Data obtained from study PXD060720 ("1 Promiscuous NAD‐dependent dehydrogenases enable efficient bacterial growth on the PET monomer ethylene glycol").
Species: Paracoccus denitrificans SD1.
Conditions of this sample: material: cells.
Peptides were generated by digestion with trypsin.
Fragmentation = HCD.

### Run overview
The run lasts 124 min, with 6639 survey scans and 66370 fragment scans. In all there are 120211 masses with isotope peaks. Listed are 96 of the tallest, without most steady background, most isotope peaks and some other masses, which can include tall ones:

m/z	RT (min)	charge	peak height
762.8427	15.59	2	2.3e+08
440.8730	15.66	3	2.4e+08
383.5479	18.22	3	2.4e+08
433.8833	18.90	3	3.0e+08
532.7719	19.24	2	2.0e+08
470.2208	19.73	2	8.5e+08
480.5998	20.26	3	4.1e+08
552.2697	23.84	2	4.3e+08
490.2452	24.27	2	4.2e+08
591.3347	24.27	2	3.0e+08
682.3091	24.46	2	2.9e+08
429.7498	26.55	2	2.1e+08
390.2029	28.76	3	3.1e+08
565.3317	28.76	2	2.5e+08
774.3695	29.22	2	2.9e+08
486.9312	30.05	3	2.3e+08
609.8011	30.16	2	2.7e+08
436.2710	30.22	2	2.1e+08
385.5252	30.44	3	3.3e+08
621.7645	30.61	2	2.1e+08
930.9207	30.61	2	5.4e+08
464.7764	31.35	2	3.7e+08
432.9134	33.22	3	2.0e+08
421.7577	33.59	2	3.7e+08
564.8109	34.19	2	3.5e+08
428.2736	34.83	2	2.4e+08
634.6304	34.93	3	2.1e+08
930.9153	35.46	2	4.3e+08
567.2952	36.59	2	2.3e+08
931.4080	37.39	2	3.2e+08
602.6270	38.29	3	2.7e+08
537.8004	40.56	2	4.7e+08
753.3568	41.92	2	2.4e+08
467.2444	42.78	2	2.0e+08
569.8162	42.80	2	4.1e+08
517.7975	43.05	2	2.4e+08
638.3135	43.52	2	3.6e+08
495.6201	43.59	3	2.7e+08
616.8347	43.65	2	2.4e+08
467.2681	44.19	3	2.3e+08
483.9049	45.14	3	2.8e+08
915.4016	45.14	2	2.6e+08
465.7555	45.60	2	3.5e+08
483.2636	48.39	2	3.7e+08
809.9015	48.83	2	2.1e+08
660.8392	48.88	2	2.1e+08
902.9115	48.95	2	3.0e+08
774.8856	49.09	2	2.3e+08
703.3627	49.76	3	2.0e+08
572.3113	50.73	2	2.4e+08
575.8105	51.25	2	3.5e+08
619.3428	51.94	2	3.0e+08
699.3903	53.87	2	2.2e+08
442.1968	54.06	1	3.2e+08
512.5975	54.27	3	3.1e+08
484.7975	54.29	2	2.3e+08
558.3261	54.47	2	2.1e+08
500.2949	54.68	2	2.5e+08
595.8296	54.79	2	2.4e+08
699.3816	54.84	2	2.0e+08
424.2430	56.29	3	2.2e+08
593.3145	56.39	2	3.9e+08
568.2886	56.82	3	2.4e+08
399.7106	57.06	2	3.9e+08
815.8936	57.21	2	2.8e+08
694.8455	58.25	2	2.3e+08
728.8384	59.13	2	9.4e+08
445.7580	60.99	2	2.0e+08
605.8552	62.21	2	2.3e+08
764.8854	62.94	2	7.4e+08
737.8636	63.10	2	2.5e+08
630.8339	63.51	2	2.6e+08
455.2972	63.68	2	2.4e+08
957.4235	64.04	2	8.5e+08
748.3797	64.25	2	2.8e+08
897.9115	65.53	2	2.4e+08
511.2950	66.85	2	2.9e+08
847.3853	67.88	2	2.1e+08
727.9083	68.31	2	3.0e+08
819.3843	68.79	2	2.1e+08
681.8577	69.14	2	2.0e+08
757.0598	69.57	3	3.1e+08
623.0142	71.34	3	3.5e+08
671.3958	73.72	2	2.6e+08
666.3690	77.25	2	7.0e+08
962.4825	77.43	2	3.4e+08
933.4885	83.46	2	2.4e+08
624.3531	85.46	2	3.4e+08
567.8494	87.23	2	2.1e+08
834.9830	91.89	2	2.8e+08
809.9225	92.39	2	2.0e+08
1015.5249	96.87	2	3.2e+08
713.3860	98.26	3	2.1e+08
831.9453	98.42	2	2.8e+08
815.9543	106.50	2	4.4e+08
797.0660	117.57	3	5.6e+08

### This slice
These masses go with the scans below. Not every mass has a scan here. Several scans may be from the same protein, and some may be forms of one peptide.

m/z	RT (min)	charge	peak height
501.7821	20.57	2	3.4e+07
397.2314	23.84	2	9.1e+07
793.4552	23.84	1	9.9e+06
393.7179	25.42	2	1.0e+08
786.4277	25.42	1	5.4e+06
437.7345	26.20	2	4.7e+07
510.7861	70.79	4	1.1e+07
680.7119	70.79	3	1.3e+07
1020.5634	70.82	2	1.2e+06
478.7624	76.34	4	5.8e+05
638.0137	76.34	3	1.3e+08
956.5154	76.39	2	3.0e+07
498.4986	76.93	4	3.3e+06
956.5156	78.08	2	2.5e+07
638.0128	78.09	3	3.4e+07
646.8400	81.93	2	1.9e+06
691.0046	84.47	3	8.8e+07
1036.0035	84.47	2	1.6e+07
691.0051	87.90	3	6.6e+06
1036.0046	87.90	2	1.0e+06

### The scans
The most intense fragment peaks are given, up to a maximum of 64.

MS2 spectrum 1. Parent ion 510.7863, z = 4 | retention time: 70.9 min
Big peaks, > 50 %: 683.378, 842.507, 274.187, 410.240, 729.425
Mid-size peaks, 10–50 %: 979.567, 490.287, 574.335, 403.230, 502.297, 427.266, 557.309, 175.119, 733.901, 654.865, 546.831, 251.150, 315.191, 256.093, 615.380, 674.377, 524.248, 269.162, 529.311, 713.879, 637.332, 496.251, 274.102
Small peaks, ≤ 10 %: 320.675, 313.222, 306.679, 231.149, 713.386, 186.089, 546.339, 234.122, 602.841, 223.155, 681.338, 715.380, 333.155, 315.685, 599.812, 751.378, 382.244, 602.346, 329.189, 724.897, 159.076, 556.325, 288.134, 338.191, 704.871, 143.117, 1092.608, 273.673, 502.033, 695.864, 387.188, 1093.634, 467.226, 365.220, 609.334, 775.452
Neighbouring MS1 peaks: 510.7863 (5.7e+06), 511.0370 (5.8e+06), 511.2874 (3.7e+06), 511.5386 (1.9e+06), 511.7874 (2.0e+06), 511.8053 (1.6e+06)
Assignment: KLANFTGSELHLNIVEVR
Probability correct: 99%
Interpreted peaks: TG internal (159.08); y_1 (175.12); AN internal (186.09); LH-CO internal (223.16); LH internal (251.15); GSE-H2O internal (256.09); GSE internal (274.10); y_2 (274.19); b_3 (313.22); b_6-H2O++ (329.19); ANF internal (333.16); b_6++ (338.19); y_6++ (365.22); GSEL internal (387.19); y_3 (403.23); b_4-NH3 (410.24); b_4 (427.27); SELH internal (467.23); y_8++ (490.29); y_4 (502.30); a_5 (546.34); y_9++ (546.83); b_5-H2O (556.33); b_5-NH3 (557.31); b_5 (574.34); b_11++ (599.81); y_10-H2O++ (602.35); y_10-NH3++ (602.84); y_5 (615.38); y_11++ (654.87); y_12-H2O++ (674.38); y_12++ (683.38); b_7-NH3 (715.38); y_13-H2O++ (724.90); y_6 (729.43); y_13++ (733.90); y_7 (842.51); y_8 (979.57)

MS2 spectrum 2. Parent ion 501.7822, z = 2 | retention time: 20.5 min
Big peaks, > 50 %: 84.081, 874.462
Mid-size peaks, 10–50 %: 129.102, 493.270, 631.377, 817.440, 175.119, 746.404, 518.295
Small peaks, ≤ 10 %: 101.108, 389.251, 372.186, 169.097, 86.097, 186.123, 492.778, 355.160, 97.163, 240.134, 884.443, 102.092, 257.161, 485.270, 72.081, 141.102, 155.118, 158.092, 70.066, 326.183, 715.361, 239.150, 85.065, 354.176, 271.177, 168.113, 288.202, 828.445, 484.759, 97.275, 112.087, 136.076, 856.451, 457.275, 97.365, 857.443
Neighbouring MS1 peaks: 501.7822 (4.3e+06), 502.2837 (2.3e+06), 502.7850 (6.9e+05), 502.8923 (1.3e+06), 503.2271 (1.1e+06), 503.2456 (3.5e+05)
Assignment: KGADIETLR
Probability correct: 99%
Interpreted peaks: K-NH3 immonium (84.08); L/I immonium (86.10); a_1 (101.11); R-NH3 immonium (112.09); y_1-NH3 (158.09); b_2-H2O (168.11); b_2-NH3 (169.10); y_1 (175.12); b_2 (186.12); b_3-H2O (239.15); b_3-NH3 (240.13); b_3 (257.16); y_2-NH3 (271.18); y_2 (288.20); b_4-H2O (354.18); b_4-NH3 (355.16); b_4 (372.19); y_3 (389.25); a_5 (457.28); b_5 (485.27); p-H2O++ (492.78); p-NH3++ (493.27); y_4 (518.30); y_5 (631.38); b_7 (715.36); y_6 (746.40); y_7 (817.44); b_8 (828.45); y_8-H2O (856.45); y_8-NH3 (857.44); y_8 (874.46)

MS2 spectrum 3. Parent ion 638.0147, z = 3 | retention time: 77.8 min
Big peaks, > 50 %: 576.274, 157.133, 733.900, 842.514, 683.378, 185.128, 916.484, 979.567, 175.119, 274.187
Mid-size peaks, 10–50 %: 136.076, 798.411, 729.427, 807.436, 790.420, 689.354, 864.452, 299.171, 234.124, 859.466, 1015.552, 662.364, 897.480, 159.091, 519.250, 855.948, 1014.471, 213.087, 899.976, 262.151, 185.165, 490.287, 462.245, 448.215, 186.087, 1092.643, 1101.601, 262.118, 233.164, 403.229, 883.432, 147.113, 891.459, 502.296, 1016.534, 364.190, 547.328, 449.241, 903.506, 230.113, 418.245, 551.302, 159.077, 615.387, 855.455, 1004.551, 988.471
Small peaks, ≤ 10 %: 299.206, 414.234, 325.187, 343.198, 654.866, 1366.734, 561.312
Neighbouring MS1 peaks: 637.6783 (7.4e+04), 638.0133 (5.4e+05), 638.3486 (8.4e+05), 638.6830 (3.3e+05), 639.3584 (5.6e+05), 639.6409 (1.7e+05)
Against scan 1, the neutral mass is about 128.09 Da lighter. Shared peaks include scan 1's y_5, y_6, y_7, y_8, y_8++, y_11++, y_12++ and y_13++. Shifted by that mass: that scan's b_3 to 185.13 (b_2 here), b_4 to 299.17 (b_3 here).
Assignment: LANFTGSELHLNIVEVR
Probability correct: 99%
Interpreted peaks: a_2 (157.13); TG internal (159.08); y_1 (175.12); b_2 (185.13); AN internal (186.09); NF-CO internal (234.12); NF internal (262.12); y_2 (274.19); b_3 (299.17); y_3 (403.23); y_8++ (490.29); y_4 (502.30); y_5 (615.39); y_11++ (654.87); y_12++ (683.38); y_6 (729.43); y_13++ (733.90); y_14++ (807.44); y_7 (842.51); y_15-H2O++ (855.46); y_15-NH3++ (855.95); y_15++ (864.45); y_16-NH3++ (891.46); y_16++ (899.98); y_8 (979.57); y_9 (1092.64)

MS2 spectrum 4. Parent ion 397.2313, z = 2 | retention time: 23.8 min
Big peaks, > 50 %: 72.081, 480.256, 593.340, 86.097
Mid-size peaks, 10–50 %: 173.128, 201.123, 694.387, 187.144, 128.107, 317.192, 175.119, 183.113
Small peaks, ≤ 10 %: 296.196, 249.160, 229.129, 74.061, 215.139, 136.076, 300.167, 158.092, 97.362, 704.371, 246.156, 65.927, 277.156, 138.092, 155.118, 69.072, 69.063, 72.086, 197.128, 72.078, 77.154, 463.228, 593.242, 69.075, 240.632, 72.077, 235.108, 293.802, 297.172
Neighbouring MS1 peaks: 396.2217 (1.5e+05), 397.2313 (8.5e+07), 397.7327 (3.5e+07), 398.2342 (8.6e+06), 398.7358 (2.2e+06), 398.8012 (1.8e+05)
Assignment: VTIYAAR
Probability correct: 99%
Interpreted peaks: V immonium (72.08); T immonium (74.06); L/I immonium (86.10); Y immonium (136.08); y_1-NH3 (158.09); a_2 (173.13); y_1 (175.12); b_2-H2O (183.11); TI-CO internal (187.14); TI-H2O internal (197.13); b_2 (201.12); TI internal (215.14); y_2-NH3 (229.13); YA internal (235.11); y_4++ (240.63); y_2 (246.16); IY-CO internal (249.16); IY internal (277.16); b_3-H2O (296.20); y_5++ (297.17); y_3-NH3 (300.17); y_3 (317.19); y_4-NH3 (463.23); y_4 (480.26); y_5 (593.34); y_6 (694.39)

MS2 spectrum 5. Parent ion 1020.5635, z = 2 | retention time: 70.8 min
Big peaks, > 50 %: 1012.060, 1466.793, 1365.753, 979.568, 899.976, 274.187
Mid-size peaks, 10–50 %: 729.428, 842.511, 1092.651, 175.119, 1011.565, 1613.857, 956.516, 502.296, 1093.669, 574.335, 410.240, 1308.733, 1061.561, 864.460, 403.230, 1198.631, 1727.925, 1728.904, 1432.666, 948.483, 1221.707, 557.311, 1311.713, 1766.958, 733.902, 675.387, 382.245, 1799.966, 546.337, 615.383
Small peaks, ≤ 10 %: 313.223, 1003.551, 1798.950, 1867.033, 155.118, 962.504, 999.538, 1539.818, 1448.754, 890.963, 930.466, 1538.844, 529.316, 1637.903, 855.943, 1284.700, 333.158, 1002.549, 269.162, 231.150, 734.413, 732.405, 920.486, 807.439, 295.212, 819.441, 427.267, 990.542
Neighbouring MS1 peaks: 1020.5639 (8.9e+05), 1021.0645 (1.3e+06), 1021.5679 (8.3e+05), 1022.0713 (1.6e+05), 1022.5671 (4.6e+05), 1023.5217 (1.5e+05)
Same neutral mass as scan 1, in a different charge state and at about the same time. The peaks in common include scan 1's y_2, y_3, y_4, y_5, y_6, y_7, y_8 and y_13++.
Assignment: KLANFTGSELHLNIVEVR
Probability correct: 99%
Interpreted peaks: y_1 (175.12); y_2 (274.19); b_3-H2O (295.21); b_3 (313.22); ANF internal (333.16); y_3 (403.23); b_4-NH3 (410.24); b_4 (427.27); y_4 (502.30); a_5 (546.34); b_5-NH3 (557.31); b_5 (574.34); y_5 (615.38); b_6 (675.39); y_6 (729.43); b_7 (732.41); y_13++ (733.90); y_14++ (807.44); b_8 (819.44); y_7 (842.51); y_15-NH3++ (855.94); y_15++ (864.46); y_16-H2O++ (890.96); y_16++ (899.98); a_9 (920.49); b_9-H2O (930.47); b_9 (948.48); y_17++ (956.52); y_8 (979.57); p-H2O++ (1011.57); p-NH3++ (1012.06); b_10 (1061.56); y_9 (1092.65); b_11 (1198.63); y_10 (1221.71); y_11 (1308.73); b_12 (1311.71); y_12 (1365.75); y_13 (1466.79); b_14 (1538.84); y_14 (1613.86); b_15 (1637.90); y_15 (1727.93); b_16 (1766.96); y_16 (1798.95); y_16 13C (1799.97)

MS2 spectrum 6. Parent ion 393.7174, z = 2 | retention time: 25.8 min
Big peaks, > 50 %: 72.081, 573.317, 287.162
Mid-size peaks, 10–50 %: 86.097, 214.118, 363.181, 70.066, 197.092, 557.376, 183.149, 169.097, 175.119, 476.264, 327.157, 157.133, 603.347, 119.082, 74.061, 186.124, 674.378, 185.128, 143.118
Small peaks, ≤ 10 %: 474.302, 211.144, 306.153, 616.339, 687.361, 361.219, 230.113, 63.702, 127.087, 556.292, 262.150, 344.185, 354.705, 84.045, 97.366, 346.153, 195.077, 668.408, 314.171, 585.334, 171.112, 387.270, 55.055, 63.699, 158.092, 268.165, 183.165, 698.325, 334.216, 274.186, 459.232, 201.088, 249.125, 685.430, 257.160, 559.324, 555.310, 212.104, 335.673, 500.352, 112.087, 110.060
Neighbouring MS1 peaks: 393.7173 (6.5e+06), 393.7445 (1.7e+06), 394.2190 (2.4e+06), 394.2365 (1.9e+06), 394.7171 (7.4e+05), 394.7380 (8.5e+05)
Assignment: VNPIGMR
Probability correct: 99%
Interpreted peaks: P immonium (70.07); V immonium (72.08); L/I immonium (86.10); R-NH3 immonium (112.09); IG-CO internal (143.12); y_1-NH3 (158.09); IG internal (171.11); y_1 (175.12); PI-CO internal (183.15); a_2 (186.12); b_2-NH3 (197.09); PI internal (211.14); NP internal (212.10); b_2 (214.12); PIG internal (268.17); y_5++ (287.16); y_6-NH3++ (335.67); y_6++ (344.19); y_3-NH3 (346.15); y_3 (363.18); y_4 (476.26); y_5-NH3 (556.29); y_5 (573.32); y_6 (687.36)

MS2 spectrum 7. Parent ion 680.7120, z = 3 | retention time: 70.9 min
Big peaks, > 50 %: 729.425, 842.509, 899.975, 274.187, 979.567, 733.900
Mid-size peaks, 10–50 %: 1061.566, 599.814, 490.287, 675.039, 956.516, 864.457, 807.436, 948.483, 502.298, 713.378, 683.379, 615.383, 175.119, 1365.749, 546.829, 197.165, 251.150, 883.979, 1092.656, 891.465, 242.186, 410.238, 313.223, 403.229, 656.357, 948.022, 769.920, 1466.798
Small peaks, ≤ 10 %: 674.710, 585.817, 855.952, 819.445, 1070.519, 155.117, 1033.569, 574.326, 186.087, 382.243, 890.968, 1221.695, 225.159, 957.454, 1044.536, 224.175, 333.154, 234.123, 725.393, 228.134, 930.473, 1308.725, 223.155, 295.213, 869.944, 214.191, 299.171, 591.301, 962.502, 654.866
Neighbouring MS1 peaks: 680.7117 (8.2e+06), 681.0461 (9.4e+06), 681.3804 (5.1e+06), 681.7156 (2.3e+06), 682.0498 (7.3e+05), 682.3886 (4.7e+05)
The same neutral mass as scan 5, at another charge and at about the same time. Recurring here: scan 5's y_11, y_12, y_13, y_13++, y_14++, y_15++, y_16++ and y_17++.
Assignment: KLANFTGSELHLNIVEVR
Probability correct: 99%
Interpreted peaks: y_1 (175.12); AN internal (186.09); a_2 (214.19); LH-CO internal (223.16); b_2-H2O (224.18); b_2-NH3 (225.16); LN internal (228.13); b_2 (242.19); LH internal (251.15); y_2 (274.19); b_3-H2O (295.21); LAN internal (299.17); b_3 (313.22); ANF internal (333.15); y_3 (403.23); b_4-NH3 (410.24); y_8++ (490.29); y_4 (502.30); y_9++ (546.83); b_11-NH3++ (591.30); b_11++ (599.81); y_5 (615.38); y_11++ (654.87); b_12++ (656.36); p-H2O+++ (674.71); p-NH3+++ (675.04); y_12++ (683.38); b_13++ (713.38); y_13-NH3++ (725.39); y_6 (729.43); y_13++ (733.90); b_14++ (769.92); y_14++ (807.44); y_7 (842.51); y_15-NH3++ (855.95); y_15++ (864.46); b_16++ (883.98); y_16-H2O++ (890.97); y_16-NH3++ (891.47); y_16++ (899.98); b_9-H2O (930.47); b_9 (948.48); y_17++ (956.52); y_8 (979.57); a_10 (1033.57); b_10-NH3 (1044.54); b_10 (1061.57); y_9 (1092.66); y_10 (1221.70); y_11 (1308.73); y_12 (1365.75); y_13 (1466.80)

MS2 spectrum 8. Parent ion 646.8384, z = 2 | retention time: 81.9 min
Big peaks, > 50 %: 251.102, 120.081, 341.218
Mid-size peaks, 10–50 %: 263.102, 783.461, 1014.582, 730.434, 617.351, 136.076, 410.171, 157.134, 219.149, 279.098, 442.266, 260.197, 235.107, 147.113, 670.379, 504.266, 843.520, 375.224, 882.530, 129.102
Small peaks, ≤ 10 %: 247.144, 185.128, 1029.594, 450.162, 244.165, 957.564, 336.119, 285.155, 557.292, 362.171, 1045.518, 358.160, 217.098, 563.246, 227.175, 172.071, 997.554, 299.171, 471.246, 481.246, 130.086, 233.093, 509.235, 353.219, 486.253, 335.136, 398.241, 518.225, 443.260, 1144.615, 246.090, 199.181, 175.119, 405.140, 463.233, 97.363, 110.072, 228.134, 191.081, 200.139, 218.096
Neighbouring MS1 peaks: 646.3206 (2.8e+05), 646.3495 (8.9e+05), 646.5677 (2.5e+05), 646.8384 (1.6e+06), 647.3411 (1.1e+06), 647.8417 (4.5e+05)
Assignment: DYGNLLLEDLK
Probability correct: 99%
Interpreted peaks: y_1-H2O (129.10); y_1-NH3 (130.09); Y immonium (136.08); y_1 (147.11); a_2 (251.10); y_2 (260.20); b_2 (279.10); GNL internal (285.16); YGN internal (335.14); b_3 (336.12); LED internal (358.16); y_3 (375.22); GNLL internal (398.24); b_4 (450.16); LLED internal (471.25); y_4-H2O (486.25); y_4 (504.27); b_5 (563.25); y_5 (617.35); y_6 (730.43); y_7 (843.52); y_8 (957.56); y_9-NH3 (997.55); y_9 (1014.58)
Another precursor seems to contribute: FDFVIIDTPPK [z=2] - y_2 (244.17); b_2 (263.10); y_3 (341.22); b_3 (410.17); y_4 (442.27); y_5 (557.29); y_6 (670.38); y_7 (783.46); y_8 (882.53); y_9 (1029.59)

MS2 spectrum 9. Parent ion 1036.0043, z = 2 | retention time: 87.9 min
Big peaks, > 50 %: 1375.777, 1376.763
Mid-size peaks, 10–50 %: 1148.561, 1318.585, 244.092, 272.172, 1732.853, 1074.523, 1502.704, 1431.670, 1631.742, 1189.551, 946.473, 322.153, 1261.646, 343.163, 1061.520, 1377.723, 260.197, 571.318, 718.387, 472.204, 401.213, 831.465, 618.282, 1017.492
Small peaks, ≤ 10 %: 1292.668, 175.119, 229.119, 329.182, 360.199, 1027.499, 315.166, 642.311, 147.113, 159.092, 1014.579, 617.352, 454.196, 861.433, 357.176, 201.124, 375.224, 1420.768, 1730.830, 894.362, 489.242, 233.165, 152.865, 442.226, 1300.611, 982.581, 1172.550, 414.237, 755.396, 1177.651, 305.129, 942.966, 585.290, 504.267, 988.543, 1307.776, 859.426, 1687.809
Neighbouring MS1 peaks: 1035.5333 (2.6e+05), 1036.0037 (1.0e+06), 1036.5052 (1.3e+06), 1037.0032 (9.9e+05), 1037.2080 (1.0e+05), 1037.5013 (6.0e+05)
Against scan 8, this peptide measures about 778.33 Da heavier. The peaks in common include scan 8's y_1, y_2, y_3, y_4, y_5 and y_9.
Assignment: WYADDKDYGNLLLEDLK
Probability correct: 90%
Interpreted peaks: y_1 (147.11); W immonium (159.09); y_2 (260.20); a_2 (322.15); y_3 (375.22); y_4 (504.27); y_5 (617.35); y_15++ (861.43); b_7 (894.36); y_16++ (942.97); y_9 (1014.58); p-NH3++ (1027.50); y_10 (1177.65); y_11 (1292.67); y_12 (1420.77)

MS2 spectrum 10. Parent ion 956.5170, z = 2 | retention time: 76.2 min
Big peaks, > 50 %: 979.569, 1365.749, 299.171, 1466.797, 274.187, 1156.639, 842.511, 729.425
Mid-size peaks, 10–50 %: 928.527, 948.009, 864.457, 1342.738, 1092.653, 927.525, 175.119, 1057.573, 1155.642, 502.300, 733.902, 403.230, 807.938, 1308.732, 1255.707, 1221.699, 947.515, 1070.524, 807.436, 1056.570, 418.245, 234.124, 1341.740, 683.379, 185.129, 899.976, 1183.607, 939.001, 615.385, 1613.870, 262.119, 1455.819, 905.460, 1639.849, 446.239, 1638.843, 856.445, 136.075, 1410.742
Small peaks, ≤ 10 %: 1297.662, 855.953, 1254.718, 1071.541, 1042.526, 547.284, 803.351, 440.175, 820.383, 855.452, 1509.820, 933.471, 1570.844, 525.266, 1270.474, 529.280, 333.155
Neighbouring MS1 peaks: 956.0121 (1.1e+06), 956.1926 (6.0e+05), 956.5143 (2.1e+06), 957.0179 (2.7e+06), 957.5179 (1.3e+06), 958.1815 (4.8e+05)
Same neutral mass as scan 3, in a different charge state, but 2 min earlier. Recurring here: that scan's y_7, y_8, y_9, y_12++, y_13++, y_14++, y_15++ and y_16++.
Assignment: LANFTGSELHLNIVEVR
Probability correct: 99%
Interpreted peaks: y_1 (175.12); b_2 (185.13); NF-CO internal (234.12); NF internal (262.12); y_2 (274.19); b_3 (299.17); ANF internal (333.16); y_3 (403.23); a_4 (418.25); b_4 (446.24); y_4 (502.30); b_5-H2O (529.28); b_5 (547.28); y_5 (615.39); y_12++ (683.38); y_6 (729.43); y_13++ (733.90); b_8-NH3 (803.35); y_14++ (807.44); y_14++ 13C (807.94); b_8 (820.38); y_7 (842.51); y_15-H2O++ (855.45); y_15-H2O++ 13C (855.95); y_15++ (864.46); y_16++ (899.98); b_9 (933.47); p-H2O++ (947.52); p-NH3++ (948.01); y_8 (979.57); a_10 (1042.53); b_10 (1070.52); y_9 (1092.65); b_11 (1183.61); y_10 (1221.70); b_12 (1297.66); y_11 (1308.73); y_12 (1365.75); b_13 (1410.74); y_13 (1466.80); b_14 (1509.82); y_14 (1613.87); b_15 (1638.84); b_15 13C (1639.85)
Another precursor seems to contribute: GLGNDLSVVEPQTEALIR [z=2] - y_8 (927.53); y_9 (1056.57); y_10 (1155.64); y_12 (1341.74)

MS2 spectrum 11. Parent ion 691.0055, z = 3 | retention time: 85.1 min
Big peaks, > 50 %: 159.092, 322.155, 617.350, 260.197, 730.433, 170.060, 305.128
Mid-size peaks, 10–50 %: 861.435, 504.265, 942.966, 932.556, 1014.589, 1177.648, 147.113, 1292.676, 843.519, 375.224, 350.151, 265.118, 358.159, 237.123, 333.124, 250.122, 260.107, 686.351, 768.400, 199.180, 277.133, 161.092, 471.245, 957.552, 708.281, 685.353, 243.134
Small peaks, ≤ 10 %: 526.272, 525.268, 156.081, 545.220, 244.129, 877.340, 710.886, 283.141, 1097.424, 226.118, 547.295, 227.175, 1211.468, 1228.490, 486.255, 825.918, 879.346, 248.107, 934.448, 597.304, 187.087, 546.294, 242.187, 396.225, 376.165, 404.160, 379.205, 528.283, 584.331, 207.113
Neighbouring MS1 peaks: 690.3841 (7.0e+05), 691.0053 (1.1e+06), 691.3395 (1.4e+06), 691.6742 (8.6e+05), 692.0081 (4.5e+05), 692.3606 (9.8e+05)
Same neutral mass as scan 9, at another charge, but 3 min earlier. The peaks in common include scan 9's y_3, y_4, y_5, y_9, y_10, y_11, y_15++ and y_16++.
Assignment: WYADDKDYGNLLLEDLK
Probability correct: 99%
Interpreted peaks: y_1 (147.11); W immonium (159.09); LL-CO internal (199.18); LL internal (227.18); y_2-H2O (242.19); LE internal (243.13); DK internal (244.13); y_2 (260.20); a_2 (322.16); b_2 (350.15); LED internal (358.16); y_3 (375.22); LLED internal (471.25); y_4-H2O (486.26); y_4 (504.27); y_5 (617.35); y_12++ (710.89); y_6 (730.43); y_13++ (768.40); y_14++ (825.92); y_7 (843.52); y_15++ (861.44); b_7-NH3 (877.34); y_16-NH3++ (934.45); y_16++ (942.97); y_8 (957.55); y_9 (1014.59); b_9-NH3 (1097.42); y_10 (1177.65); b_10-NH3 (1211.47); b_10 (1228.49); y_11 (1292.68)

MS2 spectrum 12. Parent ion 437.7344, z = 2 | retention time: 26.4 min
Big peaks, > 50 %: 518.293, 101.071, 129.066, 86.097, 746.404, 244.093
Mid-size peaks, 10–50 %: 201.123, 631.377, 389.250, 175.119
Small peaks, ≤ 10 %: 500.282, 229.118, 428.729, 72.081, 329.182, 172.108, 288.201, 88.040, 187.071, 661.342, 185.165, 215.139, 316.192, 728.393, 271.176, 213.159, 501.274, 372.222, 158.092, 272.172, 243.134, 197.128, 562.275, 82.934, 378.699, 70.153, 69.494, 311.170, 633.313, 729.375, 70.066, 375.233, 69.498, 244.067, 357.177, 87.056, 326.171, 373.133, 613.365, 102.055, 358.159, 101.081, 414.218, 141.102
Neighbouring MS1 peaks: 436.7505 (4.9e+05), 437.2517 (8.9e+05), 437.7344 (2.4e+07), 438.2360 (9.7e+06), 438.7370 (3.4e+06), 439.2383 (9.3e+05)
Relative to scan 2, this peptide measures about 128.10 Da lighter. The peaks in common include scan 2's y_1, y_2, y_3, y_4, y_5 and y_6. Moved by the same mass: that scan's b_3 to 129.07 (b_2 here), b_4 to 244.09 (b_3 here), b_5 to 357.18 (b_4 here).
Assignment: GADIETLR
Probability correct: 99%
Interpreted peaks: L/I immonium (86.10); D immonium (88.04); a_2 (101.07); E immonium (102.06); b_2 (129.07); y_1-NH3 (158.09); y_1 (175.12); AD internal (187.07); TL-H2O internal (197.13); DI-CO internal (201.12); TL internal (215.14); DI internal (229.12); IE internal (243.13); b_3 (244.09); y_2-NH3 (271.18); y_2 (288.20); y_5++ (316.19); a_4 (329.18); b_4 (357.18); DIE internal (358.16); y_3-NH3 (372.22); y_3 (389.25); p-H2O++ (428.73); y_4-H2O (500.28); y_4 (518.29); y_5-H2O (613.37); y_5 (631.38); y_6-H2O (728.39); y_6-NH3 (729.38); y_6 (746.40)

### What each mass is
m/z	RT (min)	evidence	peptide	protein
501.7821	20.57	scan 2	KGADIETLR	rpsC
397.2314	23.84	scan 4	VTIYAAR	rpsC
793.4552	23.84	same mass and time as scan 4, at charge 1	VTIYAAR	rpsC
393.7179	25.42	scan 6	VNPIGMR	rpsC
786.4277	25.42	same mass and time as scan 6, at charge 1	VNPIGMR	rpsC
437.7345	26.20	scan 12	GADIETLR	rpsC
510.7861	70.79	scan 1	KLANFTGSELHLNIVEVR	rpsC
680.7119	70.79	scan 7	KLANFTGSELHLNIVEVR	rpsC
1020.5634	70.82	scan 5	KLANFTGSELHLNIVEVR	rpsC
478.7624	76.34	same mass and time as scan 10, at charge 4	LANFTGSELHLNIVEVR	rpsC
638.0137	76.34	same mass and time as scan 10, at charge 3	LANFTGSELHLNIVEVR	rpsC
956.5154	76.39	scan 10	LANFTGSELHLNIVEVR	rpsC
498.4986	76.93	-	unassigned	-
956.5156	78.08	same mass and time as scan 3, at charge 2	LANFTGSELHLNIVEVR	rpsC
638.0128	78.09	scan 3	LANFTGSELHLNIVEVR	rpsC
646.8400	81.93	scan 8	DYGNLLLEDLK	rpsC
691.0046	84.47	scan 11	WYADDKDYGNLLLEDLK	rpsC
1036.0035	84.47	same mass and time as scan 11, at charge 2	WYADDKDYGNLLLEDLK	rpsC
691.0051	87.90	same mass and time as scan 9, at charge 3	WYADDKDYGNLLLEDLK	rpsC
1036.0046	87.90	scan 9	WYADDKDYGNLLLEDLK	rpsC

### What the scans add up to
- Scans 1, 2, 3, 4, 5, 6, 7, 8, 9, 10, 11 and 12: 8 peptides of Small ribosomal subunit protein uS3 (rpsC, A1B033). These scans cover residues 5-11, 22-38, 66-72, 80-88 and 90-107 of its 240 residues.